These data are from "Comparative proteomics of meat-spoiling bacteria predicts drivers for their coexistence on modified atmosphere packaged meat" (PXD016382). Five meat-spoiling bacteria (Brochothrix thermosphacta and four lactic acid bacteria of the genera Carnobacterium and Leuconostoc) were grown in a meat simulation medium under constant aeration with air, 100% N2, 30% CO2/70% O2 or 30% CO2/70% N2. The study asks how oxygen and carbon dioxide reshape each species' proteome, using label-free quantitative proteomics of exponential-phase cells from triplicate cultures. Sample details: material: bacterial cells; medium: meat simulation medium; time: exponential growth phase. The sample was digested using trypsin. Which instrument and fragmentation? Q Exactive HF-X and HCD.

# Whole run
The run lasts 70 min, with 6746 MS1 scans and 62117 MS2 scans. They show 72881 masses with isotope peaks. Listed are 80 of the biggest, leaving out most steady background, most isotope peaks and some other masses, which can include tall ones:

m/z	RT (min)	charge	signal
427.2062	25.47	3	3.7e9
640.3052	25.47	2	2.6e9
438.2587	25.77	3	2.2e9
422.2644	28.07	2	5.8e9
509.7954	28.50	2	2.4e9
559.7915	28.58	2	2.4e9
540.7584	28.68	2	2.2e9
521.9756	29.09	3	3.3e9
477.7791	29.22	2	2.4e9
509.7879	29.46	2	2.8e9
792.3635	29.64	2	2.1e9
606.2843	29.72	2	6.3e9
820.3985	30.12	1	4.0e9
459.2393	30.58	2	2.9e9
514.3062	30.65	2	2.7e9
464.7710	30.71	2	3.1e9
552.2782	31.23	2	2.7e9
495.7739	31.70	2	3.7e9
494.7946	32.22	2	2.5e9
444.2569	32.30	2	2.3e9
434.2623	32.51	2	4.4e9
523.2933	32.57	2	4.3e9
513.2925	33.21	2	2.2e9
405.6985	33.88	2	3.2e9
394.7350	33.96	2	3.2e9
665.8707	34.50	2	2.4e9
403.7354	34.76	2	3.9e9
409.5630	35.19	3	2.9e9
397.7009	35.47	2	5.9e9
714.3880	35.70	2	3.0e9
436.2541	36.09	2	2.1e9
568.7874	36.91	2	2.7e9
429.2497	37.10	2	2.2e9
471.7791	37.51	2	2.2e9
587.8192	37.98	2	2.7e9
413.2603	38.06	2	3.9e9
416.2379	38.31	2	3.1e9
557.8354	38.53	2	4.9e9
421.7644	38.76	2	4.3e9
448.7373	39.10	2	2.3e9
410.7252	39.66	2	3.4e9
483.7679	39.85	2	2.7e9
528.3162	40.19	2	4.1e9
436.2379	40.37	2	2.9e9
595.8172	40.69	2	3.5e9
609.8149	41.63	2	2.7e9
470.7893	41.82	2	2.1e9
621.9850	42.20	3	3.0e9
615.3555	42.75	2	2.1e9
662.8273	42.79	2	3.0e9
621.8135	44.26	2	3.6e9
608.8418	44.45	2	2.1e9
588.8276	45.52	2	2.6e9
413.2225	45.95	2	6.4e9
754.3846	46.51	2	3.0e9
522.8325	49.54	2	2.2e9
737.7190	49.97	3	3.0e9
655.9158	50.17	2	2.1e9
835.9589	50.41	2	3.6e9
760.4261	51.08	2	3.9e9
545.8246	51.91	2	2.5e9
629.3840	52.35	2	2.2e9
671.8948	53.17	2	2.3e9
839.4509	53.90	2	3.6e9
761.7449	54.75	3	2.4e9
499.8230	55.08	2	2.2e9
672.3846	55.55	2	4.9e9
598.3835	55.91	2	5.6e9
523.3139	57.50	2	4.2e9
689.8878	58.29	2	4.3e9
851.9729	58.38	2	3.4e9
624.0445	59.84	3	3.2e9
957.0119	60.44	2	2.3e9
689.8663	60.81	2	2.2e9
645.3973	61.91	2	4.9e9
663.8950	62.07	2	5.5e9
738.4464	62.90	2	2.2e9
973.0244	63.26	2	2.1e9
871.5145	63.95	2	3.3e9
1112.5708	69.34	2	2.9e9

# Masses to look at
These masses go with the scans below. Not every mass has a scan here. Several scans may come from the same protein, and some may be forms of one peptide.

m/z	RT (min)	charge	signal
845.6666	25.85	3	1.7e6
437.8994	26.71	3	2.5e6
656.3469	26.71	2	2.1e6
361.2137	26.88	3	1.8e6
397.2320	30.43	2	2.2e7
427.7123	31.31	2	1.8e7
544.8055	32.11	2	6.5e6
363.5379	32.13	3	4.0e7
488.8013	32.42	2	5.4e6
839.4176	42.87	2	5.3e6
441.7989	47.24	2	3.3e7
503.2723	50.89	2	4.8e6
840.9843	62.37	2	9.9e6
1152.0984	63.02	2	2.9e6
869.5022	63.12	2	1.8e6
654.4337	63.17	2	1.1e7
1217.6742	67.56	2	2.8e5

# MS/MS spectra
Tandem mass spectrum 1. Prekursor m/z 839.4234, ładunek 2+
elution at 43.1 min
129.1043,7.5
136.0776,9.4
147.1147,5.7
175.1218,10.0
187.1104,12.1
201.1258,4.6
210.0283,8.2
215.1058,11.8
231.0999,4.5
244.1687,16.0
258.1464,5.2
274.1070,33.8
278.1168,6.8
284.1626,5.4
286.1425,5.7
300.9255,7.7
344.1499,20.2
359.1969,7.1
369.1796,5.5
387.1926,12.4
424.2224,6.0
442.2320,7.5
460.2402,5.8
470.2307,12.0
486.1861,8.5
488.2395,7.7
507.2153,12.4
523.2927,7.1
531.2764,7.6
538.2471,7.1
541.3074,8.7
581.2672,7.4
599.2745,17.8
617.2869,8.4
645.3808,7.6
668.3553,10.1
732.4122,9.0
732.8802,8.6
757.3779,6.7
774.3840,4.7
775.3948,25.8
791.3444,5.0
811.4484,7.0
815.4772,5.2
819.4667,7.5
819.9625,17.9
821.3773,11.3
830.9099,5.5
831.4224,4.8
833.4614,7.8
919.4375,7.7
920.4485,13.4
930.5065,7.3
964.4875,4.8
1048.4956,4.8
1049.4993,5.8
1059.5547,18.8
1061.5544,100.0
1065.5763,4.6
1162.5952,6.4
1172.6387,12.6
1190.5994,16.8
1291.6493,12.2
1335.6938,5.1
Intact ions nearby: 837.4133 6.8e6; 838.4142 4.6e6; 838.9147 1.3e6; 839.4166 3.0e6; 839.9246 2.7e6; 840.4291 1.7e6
Possible identities:
#1 TGDLTEPMTSGGATLAR - high, 99%
Explained peaks:
175.1218  y(1)
645.3808  y(7)
732.4122  y(8)
833.4614  y(9)
964.4875  y(10)
1061.5544  y(11)
531.2764  y(11)²⁺
1190.5994  y(12)
1291.6493  y(13)
274.1070  b(3)
387.1926  b(4)
488.2395  b(5)
617.2869  b(6)
369.1796  b(4)-H2O
470.2307  b(5)-H2O
599.2745  b(6)-H2O
359.1969  a(4)
830.9099  prec-NH3²⁺
286.1425  int. GDL

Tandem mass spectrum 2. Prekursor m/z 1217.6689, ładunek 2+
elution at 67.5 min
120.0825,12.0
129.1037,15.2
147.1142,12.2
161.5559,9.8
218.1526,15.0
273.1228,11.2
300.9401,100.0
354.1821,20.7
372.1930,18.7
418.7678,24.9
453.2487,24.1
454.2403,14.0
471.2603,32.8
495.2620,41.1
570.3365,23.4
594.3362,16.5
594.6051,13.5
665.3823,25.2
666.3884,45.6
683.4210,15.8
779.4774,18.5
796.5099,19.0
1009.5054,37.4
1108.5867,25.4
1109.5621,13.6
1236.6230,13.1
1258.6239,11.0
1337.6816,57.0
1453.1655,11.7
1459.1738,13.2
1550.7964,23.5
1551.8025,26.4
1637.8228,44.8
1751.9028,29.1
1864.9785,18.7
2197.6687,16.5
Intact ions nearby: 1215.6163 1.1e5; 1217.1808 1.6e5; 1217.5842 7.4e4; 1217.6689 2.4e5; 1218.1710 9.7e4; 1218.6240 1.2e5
Possible identities:
#1 GNTVVVLISNVTQVTNEAVNYAK selected as M+1 - fairly high, 95%
Explained peaks:
147.1142  y(1)
218.1526  y(2)
495.2620  y(4)
594.3362  y(5)
1009.5054  y(9)
1108.5867  y(10)
1236.6230  y(11)
1337.6816  y(12)
1550.7964  y(14)
1637.8228  y(15)
273.1228  b(3)
372.1930  b(4)
471.2603  b(5)
570.3365  b(6)
683.4210  b(7)
796.5099  b(8)
129.1037  y(1)-H2O
354.1821  b(4)-H2O
453.2487  b(5)-H2O
454.2403  b(5)-NH3
666.3884  b(7)-NH3
779.4774  b(8)-NH3
1551.8025  y(14) isotope

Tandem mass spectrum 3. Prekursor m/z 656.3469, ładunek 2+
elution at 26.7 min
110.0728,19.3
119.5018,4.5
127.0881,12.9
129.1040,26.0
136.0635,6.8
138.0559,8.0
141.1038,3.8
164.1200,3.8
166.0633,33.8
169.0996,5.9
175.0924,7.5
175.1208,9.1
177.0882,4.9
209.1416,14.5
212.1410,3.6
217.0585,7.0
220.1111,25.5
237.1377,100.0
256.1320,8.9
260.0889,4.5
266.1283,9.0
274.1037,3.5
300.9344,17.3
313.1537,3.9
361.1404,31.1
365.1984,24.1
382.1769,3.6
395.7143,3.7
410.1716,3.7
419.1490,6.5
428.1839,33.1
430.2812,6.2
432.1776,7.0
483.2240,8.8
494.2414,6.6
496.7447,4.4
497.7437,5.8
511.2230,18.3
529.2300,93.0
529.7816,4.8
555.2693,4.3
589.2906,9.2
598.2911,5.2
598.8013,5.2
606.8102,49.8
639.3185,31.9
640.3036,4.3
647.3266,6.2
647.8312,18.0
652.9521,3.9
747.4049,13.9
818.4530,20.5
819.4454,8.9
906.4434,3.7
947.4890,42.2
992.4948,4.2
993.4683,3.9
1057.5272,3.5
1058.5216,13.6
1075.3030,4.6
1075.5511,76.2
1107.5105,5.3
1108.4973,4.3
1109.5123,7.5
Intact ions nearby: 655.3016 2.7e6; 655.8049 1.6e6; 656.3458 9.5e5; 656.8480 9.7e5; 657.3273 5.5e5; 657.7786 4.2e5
Possible identities:
#1 VHQEASTEALAR - high, 98%
Explained peaks:
175.1208  y(1)
430.2812  y(4)
747.4049  y(7)
818.4530  y(8)
947.4890  y(9)
1075.5511  y(10)
606.8102  y(11)²⁺
237.1377  b(2)
365.1984  b(3)
494.2414  b(4)
1058.5216  y(10)-NH3
598.2911  y(11)-NH3²⁺
209.1416  a(2)
647.8312  prec-NH3²⁺
266.1283  int. HQ
110.0728  immonium H

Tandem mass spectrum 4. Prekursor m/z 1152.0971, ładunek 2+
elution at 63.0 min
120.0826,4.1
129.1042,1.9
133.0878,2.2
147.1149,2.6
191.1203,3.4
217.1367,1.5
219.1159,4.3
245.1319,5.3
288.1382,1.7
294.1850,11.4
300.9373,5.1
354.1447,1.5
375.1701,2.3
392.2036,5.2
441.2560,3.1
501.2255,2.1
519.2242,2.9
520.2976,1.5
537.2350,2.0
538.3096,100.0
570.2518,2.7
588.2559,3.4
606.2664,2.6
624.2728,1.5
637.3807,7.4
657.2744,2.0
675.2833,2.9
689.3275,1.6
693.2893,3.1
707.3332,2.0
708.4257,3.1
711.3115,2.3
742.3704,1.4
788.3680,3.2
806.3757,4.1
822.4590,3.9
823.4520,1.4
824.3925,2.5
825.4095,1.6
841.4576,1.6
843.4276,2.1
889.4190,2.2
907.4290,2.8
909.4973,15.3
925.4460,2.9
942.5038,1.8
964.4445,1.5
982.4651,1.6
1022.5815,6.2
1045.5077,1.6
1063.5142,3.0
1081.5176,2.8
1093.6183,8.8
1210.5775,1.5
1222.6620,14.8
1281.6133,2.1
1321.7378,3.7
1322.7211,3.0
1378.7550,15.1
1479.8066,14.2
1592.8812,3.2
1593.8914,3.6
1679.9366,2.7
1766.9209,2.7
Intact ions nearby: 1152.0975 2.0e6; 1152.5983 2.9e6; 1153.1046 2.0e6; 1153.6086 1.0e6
Possible identities:
#1 AFSSGSSSLTGVEAISNAVPFFK - high, 99%
Explained peaks:
147.1149  y(1)
294.1850  y(2)
441.2560  y(3)
538.3096  y(4)
637.3807  y(5)
822.4590  y(7)
909.4973  y(8)
1022.5815  y(9)
1093.6183  y(10)
1222.6620  y(11)
1321.7378  y(12)
1378.7550  y(13)
1479.8066  y(14)
1592.8812  y(15)
1679.9366  y(16)
219.1159  b(2)
537.2350  b(6)
624.2728  b(7)
711.3115  b(8)
824.3925  b(9)
925.4460  b(10)
982.4651  b(11)
1210.5775  b(13)
1281.6133  b(14)
129.1042  y(1)-H2O
520.2976  y(4)-H2O
288.1382  b(3)-H2O
375.1701  b(4)-H2O
519.2242  b(6)-H2O
606.2664  b(7)-H2O
693.2893  b(8)-H2O
806.3757  b(9)-H2O
907.4290  b(10)-H2O
964.4445  b(11)-H2O
1063.5142  b(12)-H2O
191.1203  a(2)
217.1367  int. PF-CO
245.1319  int. PF
392.2036  int. PFF
120.0826  immonium F
1593.8914  y(15) isotope

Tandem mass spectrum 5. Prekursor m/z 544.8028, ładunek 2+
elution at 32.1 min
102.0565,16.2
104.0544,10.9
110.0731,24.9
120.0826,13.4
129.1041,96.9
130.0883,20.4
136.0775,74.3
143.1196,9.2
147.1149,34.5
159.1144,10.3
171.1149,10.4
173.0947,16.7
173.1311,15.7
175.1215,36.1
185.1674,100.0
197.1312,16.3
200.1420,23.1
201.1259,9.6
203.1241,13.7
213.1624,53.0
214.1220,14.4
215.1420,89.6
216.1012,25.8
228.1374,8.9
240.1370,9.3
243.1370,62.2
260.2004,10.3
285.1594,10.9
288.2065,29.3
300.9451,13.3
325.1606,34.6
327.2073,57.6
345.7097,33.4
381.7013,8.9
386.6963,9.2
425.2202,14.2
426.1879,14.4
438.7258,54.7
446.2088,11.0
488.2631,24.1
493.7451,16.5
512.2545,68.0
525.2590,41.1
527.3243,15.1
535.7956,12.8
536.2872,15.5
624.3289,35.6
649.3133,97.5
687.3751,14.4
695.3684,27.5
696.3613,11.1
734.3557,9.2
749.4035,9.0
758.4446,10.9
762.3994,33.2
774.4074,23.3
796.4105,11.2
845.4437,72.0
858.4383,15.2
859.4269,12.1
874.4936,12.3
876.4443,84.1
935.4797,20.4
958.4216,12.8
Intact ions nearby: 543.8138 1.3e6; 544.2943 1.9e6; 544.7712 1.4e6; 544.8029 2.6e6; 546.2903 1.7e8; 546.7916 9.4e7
Possible identities:
#1 LVNLHSSYR - high, 99%
Explained peaks:
175.1215  y(1)
425.2202  y(3)
512.2545  y(4)
649.3133  y(5)
325.1606  y(5)²⁺
762.3994  y(6)
381.7013  y(6)²⁺
876.4443  y(7)
438.7258  y(7)²⁺
488.2631  y(8)²⁺
213.1624  b(2)
327.2073  b(3)
858.4383  y(7)-H2O
185.1674  a(2)
535.7956  prec-H2O²⁺
536.2872  prec-NH3²⁺
200.1420  int. NL-CO
214.1220  int. VN
228.1374  int. NL
110.0731  immonium H
136.0775  immonium Y

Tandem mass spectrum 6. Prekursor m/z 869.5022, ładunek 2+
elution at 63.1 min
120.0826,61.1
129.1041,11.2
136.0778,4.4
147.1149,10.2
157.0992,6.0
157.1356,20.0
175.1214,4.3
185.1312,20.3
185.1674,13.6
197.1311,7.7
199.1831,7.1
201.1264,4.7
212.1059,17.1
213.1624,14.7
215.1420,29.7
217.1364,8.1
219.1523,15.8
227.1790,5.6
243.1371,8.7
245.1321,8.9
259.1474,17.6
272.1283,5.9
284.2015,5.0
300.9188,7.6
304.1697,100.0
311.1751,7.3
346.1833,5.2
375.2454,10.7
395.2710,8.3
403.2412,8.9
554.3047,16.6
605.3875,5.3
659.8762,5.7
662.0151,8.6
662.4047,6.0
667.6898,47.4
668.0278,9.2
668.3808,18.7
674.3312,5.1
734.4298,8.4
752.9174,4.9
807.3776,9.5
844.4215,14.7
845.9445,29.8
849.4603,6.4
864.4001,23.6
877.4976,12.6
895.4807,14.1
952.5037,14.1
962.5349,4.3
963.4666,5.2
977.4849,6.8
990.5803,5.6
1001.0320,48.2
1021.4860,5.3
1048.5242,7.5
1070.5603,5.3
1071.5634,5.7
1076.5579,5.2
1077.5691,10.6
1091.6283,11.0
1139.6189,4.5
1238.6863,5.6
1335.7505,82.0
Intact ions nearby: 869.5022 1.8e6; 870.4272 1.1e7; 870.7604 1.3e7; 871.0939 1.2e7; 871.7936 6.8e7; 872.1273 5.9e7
Possible identities:
#1 GVFVPFTLSQTGMIIK - high, 99%
Explained peaks:
147.1149  y(1)
662.4047  y(6)
877.4976  y(8)
990.5803  y(9)
1091.6283  y(10)
1335.7505  y(12)
668.3808  y(12)²⁺
157.0992  b(2)
304.1697  b(3)
403.2412  b(4)
129.1041  a(2)
375.2454  a(4)
346.1833  int. PFT
120.0826  immonium F

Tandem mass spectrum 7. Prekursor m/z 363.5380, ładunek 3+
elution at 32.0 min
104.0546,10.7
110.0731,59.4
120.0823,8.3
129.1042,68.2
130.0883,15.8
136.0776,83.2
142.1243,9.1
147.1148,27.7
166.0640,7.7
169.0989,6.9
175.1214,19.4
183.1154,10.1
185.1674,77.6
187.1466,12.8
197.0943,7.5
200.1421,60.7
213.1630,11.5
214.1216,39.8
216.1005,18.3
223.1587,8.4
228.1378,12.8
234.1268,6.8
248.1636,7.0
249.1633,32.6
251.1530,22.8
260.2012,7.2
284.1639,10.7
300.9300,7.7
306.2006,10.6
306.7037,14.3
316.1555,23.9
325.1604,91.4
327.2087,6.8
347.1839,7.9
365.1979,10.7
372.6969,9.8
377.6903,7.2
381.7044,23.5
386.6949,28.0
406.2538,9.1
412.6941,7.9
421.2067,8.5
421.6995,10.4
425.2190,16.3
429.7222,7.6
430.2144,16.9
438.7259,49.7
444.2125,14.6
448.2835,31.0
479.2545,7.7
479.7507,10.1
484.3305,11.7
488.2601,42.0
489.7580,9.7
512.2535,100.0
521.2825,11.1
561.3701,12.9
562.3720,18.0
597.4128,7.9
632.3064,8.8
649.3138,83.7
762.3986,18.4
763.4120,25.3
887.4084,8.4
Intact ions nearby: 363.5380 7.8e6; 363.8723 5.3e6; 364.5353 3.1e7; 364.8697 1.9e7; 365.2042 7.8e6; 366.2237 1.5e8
Same neutral mass as scan 5, in a different charge state and at about the same time. The peaks in common include that scan's y(3), y(4), y(5), y(5)²⁺, y(6), y(6)²⁺, y(7)²⁺ and y(8)²⁺.
Possible identities:
#1 LVNLHSSYR - high, 99%
Explained peaks:
175.1214  y(1)
425.2190  y(3)
512.2535  y(4)
649.3138  y(5)
325.1604  y(5)²⁺
762.3986  y(6)
381.7044  y(6)²⁺
438.7259  y(7)²⁺
488.2601  y(8)²⁺
213.1630  b(2)
327.2087  b(3)
316.1555  y(5)-H2O²⁺
372.6969  y(6)-H2O²⁺
429.7222  y(7)-H2O²⁺
430.2144  y(7)-NH3²⁺
479.2545  y(8)-H2O²⁺
479.7507  y(8)-NH3²⁺
185.1674  a(2)
200.1421  int. NL-CO
214.1216  int. VN
223.1587  int. LH-CO
228.1378  int. NL
251.1530  int. LH
365.1979  int. NLH
110.0731  immonium H
136.0776  immonium Y

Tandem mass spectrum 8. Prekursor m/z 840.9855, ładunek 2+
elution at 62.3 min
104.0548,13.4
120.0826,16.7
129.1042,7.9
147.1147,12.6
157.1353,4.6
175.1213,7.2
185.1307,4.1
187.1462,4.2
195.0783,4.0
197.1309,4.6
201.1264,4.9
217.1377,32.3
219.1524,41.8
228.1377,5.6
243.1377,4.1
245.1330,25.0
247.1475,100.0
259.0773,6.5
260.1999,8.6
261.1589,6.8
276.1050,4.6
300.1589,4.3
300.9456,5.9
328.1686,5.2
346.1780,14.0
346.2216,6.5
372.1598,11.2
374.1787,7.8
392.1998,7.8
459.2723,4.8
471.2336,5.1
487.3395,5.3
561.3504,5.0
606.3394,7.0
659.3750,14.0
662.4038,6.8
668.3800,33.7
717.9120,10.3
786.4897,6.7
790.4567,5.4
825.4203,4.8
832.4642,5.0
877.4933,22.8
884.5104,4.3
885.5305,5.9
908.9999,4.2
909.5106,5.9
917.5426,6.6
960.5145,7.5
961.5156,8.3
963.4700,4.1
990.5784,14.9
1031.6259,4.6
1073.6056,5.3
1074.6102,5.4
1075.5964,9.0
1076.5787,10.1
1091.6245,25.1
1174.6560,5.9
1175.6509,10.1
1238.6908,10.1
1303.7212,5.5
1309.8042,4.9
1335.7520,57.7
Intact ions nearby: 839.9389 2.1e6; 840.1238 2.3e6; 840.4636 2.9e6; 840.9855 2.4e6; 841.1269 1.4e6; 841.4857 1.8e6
Against scan 6, the neutral mass is about 57.03 Da lighter. Recurring here: that scan's y(1), y(6), y(8), y(9), y(10), y(12) and y(12)²⁺.
Possible identities:
#1 VFVPFTLSQTGMIIK - high, 99%
Explained peaks:
147.1147  y(1)
260.1999  y(2)
561.3504  y(5)
662.4038  y(6)
790.4567  y(7)
877.4933  y(8)
990.5784  y(9)
1091.6245  y(10)
1238.6908  y(11)
1335.7520  y(12)
668.3800  y(12)²⁺
717.9120  y(13)²⁺
247.1475  b(2)
129.1042  y(1)-H2O
1074.6102  y(10)-NH3
659.3750  y(12)-H2O²⁺
219.1524  a(2)
832.4642  prec-NH3²⁺
197.1309  int. VP
201.1264  int. LS
217.1377  int. PF-CO
245.1330  int. PF
328.1686  int. PFT-H2O
346.1780  int. PFT
104.0548  immonium M
120.0826  immonium F

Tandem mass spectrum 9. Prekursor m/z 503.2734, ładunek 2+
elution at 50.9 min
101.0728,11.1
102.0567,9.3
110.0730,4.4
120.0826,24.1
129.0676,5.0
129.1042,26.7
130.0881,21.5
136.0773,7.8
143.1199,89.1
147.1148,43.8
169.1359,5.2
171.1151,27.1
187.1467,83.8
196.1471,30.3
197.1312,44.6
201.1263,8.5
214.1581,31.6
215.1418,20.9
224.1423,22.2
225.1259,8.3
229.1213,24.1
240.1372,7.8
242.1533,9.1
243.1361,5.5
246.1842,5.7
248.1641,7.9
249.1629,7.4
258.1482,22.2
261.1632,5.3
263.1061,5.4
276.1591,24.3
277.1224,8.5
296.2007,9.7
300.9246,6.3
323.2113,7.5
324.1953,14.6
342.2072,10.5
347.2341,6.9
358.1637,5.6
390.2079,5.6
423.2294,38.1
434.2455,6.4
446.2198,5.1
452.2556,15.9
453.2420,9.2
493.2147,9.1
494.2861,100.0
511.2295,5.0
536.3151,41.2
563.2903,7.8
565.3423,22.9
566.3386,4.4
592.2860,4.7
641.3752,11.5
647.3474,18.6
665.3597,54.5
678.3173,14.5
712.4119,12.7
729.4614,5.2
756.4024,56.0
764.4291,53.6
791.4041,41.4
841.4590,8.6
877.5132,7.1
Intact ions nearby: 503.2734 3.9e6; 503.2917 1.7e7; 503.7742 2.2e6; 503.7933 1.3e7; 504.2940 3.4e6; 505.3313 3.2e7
Possible identities:
#1 TLLDEWTK - high, 99%
Explained peaks:
147.1148  y(1)
248.1641  y(2)
434.2455  y(3)
563.2903  y(4)
678.3173  y(5)
791.4041  y(6)
215.1418  b(2)
129.1042  y(1)-H2O
130.0881  y(1)-NH3
197.1312  b(2)-H2O
187.1467  a(2)
342.2072  int. LLD
358.1637  int. LDE
102.0567  immonium E
Probable second peptide in the scan: QLVELFEK, 2+, precursor 503.29. Ions: b(2) 242.1533, y(2) 276.1591, y(3) 423.2294, y(4) 536.3151, y(5) 665.3597, y(6) 764.4291, y(7) 877.5132

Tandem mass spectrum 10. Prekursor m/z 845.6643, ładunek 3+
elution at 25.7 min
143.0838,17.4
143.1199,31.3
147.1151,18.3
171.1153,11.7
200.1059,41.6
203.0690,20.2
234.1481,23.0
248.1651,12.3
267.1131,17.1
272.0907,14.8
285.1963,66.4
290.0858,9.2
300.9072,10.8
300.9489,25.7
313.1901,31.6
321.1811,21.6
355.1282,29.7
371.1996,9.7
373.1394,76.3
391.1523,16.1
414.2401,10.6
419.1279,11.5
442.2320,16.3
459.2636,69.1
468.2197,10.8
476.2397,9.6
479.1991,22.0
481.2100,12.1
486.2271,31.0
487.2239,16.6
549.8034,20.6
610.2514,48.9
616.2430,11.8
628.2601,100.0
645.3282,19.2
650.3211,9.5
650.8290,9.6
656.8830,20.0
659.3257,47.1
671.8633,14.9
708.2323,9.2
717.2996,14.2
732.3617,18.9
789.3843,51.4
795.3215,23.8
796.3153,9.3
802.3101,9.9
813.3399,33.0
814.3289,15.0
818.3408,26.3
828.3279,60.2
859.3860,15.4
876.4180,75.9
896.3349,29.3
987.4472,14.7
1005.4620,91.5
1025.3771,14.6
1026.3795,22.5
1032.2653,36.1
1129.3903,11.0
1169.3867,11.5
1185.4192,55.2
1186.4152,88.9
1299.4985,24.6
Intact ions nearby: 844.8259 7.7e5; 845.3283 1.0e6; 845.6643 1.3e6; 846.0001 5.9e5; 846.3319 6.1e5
Possible identities: no confident match

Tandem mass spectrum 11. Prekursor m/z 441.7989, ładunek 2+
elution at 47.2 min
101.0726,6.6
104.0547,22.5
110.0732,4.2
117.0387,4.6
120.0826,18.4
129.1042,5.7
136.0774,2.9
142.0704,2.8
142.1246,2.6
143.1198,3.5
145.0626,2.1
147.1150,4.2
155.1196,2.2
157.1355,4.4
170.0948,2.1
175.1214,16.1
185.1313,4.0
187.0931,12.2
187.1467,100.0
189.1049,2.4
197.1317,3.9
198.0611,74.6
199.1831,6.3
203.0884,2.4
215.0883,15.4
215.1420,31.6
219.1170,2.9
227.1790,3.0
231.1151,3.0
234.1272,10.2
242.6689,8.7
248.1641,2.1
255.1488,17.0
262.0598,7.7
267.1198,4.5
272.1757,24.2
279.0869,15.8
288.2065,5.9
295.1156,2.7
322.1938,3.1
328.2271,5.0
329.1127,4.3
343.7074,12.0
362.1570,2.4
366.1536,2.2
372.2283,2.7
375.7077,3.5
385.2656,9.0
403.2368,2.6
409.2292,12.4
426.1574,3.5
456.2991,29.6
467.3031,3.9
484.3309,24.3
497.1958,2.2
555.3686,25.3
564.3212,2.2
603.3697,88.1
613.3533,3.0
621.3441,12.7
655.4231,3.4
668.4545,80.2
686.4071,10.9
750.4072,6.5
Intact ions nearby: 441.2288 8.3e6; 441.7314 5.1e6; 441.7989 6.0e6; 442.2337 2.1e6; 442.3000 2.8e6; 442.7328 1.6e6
Possible identities:
#1 TIIAPVLR - high, 98%
Explained peaks:
175.1214  y(1)
288.2065  y(2)
484.3309  y(4)
242.6689  y(4)²⁺
555.3686  y(5)
668.4545  y(6)
215.1420  b(2)
328.2271  b(3)
467.3031  y(4)-NH3
197.1317  b(2)-H2O
187.1467  a(2)

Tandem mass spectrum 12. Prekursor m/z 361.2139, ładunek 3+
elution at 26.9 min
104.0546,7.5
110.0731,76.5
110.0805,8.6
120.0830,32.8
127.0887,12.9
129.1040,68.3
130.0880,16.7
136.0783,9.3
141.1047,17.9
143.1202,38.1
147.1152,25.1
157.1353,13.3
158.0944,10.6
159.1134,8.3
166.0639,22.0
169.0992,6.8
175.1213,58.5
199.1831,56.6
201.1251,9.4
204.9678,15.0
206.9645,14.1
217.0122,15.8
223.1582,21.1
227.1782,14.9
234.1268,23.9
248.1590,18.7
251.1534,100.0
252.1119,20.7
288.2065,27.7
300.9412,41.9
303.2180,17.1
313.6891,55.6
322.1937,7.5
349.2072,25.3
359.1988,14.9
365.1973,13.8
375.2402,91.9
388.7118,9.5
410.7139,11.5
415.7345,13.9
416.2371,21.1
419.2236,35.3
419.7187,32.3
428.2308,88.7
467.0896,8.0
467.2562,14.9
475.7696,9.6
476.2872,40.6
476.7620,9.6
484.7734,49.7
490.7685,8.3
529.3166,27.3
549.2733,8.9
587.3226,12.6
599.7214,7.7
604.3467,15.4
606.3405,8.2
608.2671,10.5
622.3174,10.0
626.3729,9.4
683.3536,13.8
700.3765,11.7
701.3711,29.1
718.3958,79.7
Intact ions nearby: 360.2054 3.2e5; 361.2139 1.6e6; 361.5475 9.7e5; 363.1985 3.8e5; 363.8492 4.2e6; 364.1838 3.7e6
Possible identities:
#1 ILHNQTSLR - high, 99%
Explained peaks:
175.1213  y(1)
288.2065  y(2)
375.2402  y(3)
476.2872  y(4)
604.3467  y(5)
718.3958  y(6)
428.2308  y(7)²⁺
484.7734  y(8)²⁺
227.1782  b(2)
606.3405  b(5)
158.0944  y(1)-NH3
587.3226  y(5)-NH3
700.3765  y(6)-H2O
701.3711  y(6)-NH3
419.2236  y(7)-H2O²⁺
419.7187  y(7)-NH3²⁺
475.7696  y(8)-H2O²⁺
388.7118  b(7)-H2O²⁺
199.1831  a(2)
201.1251  int. SL
223.1582  int. LH-CO
251.1534  int. LH
252.1119  int. HN
365.1973  int. LHN
110.0731  immonium H

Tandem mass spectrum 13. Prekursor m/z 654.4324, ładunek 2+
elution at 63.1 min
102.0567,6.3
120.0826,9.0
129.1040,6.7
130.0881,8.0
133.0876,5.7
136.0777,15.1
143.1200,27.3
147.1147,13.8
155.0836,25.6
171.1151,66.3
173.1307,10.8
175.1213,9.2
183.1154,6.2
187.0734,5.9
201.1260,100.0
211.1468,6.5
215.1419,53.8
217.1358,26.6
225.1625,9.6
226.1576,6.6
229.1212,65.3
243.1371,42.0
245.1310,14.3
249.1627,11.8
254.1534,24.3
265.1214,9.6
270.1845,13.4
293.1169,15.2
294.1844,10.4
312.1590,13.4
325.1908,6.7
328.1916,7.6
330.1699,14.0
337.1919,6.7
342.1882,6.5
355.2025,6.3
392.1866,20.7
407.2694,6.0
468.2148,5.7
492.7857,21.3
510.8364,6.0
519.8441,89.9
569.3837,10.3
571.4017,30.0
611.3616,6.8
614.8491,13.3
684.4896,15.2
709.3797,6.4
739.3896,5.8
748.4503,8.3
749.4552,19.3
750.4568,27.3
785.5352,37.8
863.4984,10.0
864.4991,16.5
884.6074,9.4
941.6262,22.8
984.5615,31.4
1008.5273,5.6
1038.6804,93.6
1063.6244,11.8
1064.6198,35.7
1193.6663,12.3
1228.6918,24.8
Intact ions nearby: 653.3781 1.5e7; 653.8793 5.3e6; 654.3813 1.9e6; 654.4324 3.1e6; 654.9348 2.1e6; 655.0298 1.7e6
Possible identities:
#1 AVVPGVTLGLLLR - high, 99%
Explained peaks:
175.1213  y(1)
571.4017  y(5)
684.4896  y(6)
785.5352  y(7)
884.6074  y(8)
941.6262  y(9)
1038.6804  y(10)
519.8441  y(10)²⁺
569.3837  y(11)²⁺
171.1151  b(2)
270.1845  b(3)
510.8364  y(10)-H2O²⁺
143.1200  a(2)
254.1534  int. VPG
355.2025  int. PGVT

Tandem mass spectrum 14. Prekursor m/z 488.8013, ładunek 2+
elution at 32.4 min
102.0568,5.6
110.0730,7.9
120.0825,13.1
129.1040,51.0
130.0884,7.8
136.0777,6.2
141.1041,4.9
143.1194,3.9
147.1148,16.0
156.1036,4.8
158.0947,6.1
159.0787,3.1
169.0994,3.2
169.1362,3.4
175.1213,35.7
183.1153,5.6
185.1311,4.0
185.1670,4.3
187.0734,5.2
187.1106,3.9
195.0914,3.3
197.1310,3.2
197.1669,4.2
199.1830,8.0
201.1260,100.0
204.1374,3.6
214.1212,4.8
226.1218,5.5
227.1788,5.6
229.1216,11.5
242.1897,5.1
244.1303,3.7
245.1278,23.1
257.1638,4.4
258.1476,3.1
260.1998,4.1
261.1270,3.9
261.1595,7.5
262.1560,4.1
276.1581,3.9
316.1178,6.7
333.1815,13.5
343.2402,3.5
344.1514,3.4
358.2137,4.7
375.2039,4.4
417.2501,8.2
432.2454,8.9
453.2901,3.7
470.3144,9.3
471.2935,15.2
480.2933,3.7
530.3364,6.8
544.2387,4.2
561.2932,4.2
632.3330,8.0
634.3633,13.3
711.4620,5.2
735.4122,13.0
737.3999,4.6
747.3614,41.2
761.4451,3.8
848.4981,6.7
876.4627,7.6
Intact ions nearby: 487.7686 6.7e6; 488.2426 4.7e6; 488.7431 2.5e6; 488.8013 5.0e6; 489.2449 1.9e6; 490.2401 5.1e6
Possible identities:
#1 KLTPYLNK - fairly high, 85%
#2 anything else - very low, 15%
Explained peaks:
147.1148  y(1)
261.1595  y(2)
634.3633  y(5)
735.4122  y(6)
848.4981  y(7)
242.1897  b(2)
343.2402  b(3)
129.1040  y(1)-H2O
130.0884  y(1)-NH3
244.1303  y(2)-NH3
480.2933  prec-NH3²⁺
136.0777  immonium Y

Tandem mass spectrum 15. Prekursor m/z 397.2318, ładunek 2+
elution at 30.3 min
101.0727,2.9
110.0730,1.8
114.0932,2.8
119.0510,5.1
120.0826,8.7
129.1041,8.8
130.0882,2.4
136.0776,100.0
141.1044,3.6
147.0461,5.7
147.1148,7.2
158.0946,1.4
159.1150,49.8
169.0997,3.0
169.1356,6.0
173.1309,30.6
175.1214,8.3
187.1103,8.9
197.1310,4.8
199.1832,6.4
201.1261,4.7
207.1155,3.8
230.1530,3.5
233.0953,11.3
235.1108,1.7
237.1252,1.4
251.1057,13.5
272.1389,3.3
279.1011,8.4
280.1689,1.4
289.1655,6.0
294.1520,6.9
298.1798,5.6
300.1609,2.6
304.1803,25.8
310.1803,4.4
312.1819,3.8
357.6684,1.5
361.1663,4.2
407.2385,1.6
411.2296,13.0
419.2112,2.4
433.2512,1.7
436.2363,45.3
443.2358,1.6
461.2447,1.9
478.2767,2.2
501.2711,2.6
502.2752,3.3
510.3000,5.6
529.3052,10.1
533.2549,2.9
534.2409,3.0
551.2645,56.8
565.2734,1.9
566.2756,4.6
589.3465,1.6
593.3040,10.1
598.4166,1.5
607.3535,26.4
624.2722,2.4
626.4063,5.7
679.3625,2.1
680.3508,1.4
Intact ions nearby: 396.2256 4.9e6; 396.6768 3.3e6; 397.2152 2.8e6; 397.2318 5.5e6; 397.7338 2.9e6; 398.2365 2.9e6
Possible identities:
#1 SVPVTYK - high, 98%
Explained peaks:
147.1148  y(1)
310.1803  y(2)
411.2296  y(3)
510.3000  y(4)
607.3535  y(5)
304.1803  y(5)²⁺
187.1103  b(2)
129.1041  y(1)-H2O
130.0882  y(1)-NH3
589.3465  y(5)-H2O
169.0997  b(2)-H2O
159.1150  a(2)
169.1356  int. VP-CO
173.1309  int. VT-CO
197.1310  int. VP
201.1261  int. VT
280.1689  int. PVT-H2O
298.1798  int. PVT
461.2447  int. PVTY
136.0776  immonium Y

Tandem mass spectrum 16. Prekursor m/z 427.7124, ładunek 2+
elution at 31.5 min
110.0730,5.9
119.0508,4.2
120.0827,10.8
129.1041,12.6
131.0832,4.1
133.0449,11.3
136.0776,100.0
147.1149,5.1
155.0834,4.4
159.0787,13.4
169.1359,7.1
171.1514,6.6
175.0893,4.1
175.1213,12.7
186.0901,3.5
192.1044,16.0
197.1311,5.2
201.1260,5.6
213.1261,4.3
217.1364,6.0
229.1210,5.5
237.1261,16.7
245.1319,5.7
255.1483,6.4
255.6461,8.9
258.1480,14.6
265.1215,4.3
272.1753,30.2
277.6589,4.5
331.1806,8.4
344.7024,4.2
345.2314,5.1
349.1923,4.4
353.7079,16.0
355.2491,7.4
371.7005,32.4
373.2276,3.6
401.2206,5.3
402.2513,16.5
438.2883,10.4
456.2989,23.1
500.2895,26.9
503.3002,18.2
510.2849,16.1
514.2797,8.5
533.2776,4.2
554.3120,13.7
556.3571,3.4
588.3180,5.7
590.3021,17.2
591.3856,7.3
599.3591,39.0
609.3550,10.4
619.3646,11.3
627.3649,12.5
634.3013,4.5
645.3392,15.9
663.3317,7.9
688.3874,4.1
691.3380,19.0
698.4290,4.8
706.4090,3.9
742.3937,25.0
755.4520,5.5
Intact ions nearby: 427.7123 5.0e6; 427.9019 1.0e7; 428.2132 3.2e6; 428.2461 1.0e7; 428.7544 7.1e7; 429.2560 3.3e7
Possible identities: unknown

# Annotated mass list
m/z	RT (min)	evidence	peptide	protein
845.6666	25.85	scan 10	not assigned	-
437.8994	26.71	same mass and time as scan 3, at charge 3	VHQEASTEALAR	Peptidase M20 dimerisation domain-containing protein (A0A7Z8CY38)
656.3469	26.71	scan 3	VHQEASTEALAR	Peptidase M20 dimerisation domain-containing protein (A0A7Z8CY38)
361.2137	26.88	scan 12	ILHNQTSLR	APC family permease (A0A2R7ZWD4)
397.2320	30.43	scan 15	SVPVTYK	APC family permease (A0A2R7ZWD4)
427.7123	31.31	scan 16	not assigned	-
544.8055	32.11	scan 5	LVNLHSSYR	APC family permease (A0A2R7ZWD4)
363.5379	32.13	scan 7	LVNLHSSYR	APC family permease (A0A2R7ZWD4)
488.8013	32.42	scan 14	KLTPYLNK	DUF1697 domain-containing protein (A0A2R8A0S4)
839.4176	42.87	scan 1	TGDLTEPMTSGGATLAR	Peptidase M20 dimerisation domain-containing protein (A0A7Z8CY38)
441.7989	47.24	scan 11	TIIAPVLR	APC family permease (A0A2R7ZWD4)
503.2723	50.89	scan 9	TLLDEWTK	DUF1697 domain-containing protein (A0A2R8A0S4)
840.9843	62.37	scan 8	VFVPFTLSQTGMIIK	APC family permease (A0A2R7ZWD4)
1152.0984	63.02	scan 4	AFSSGSSSLTGVEAISNAVPFFK	APC family permease (A0A2R7ZWD4)
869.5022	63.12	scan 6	GVFVPFTLSQTGMIIK	APC family permease (A0A2R7ZWD4)
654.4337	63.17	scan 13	AVVPGVTLGLLLR	APC family permease (A0A2R7ZWD4)
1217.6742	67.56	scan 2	GNTVVVLISNVTQVTNEAVNYAK selected as M+1	APC family permease (A0A2R7ZWD4)

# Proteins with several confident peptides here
- Scans 1 and 3: 2 peptides of Peptidase M20 dimerisation domain-containing protein (CKN69_09190, A0A7Z8CY38). These scans cover residues 8-19 and 381-397 of its 446 residues.
- Scans 2, 4, 5, 6, 7, 8, 11, 12, 13 and 15: 9 peptides of APC family permease (CKN69_00030, A0A2R7ZWD4). These scans cover residues 207-242, 379-394, 465-494, 530-546 and 578-586 of its 608 residues.
- Scans 9 and 14: 2 peptides of DUF1697 domain-containing protein (CKN69_09855, A0A2R8A0S4). These scans cover residues 150-157 and 173-180 of its 180 residues.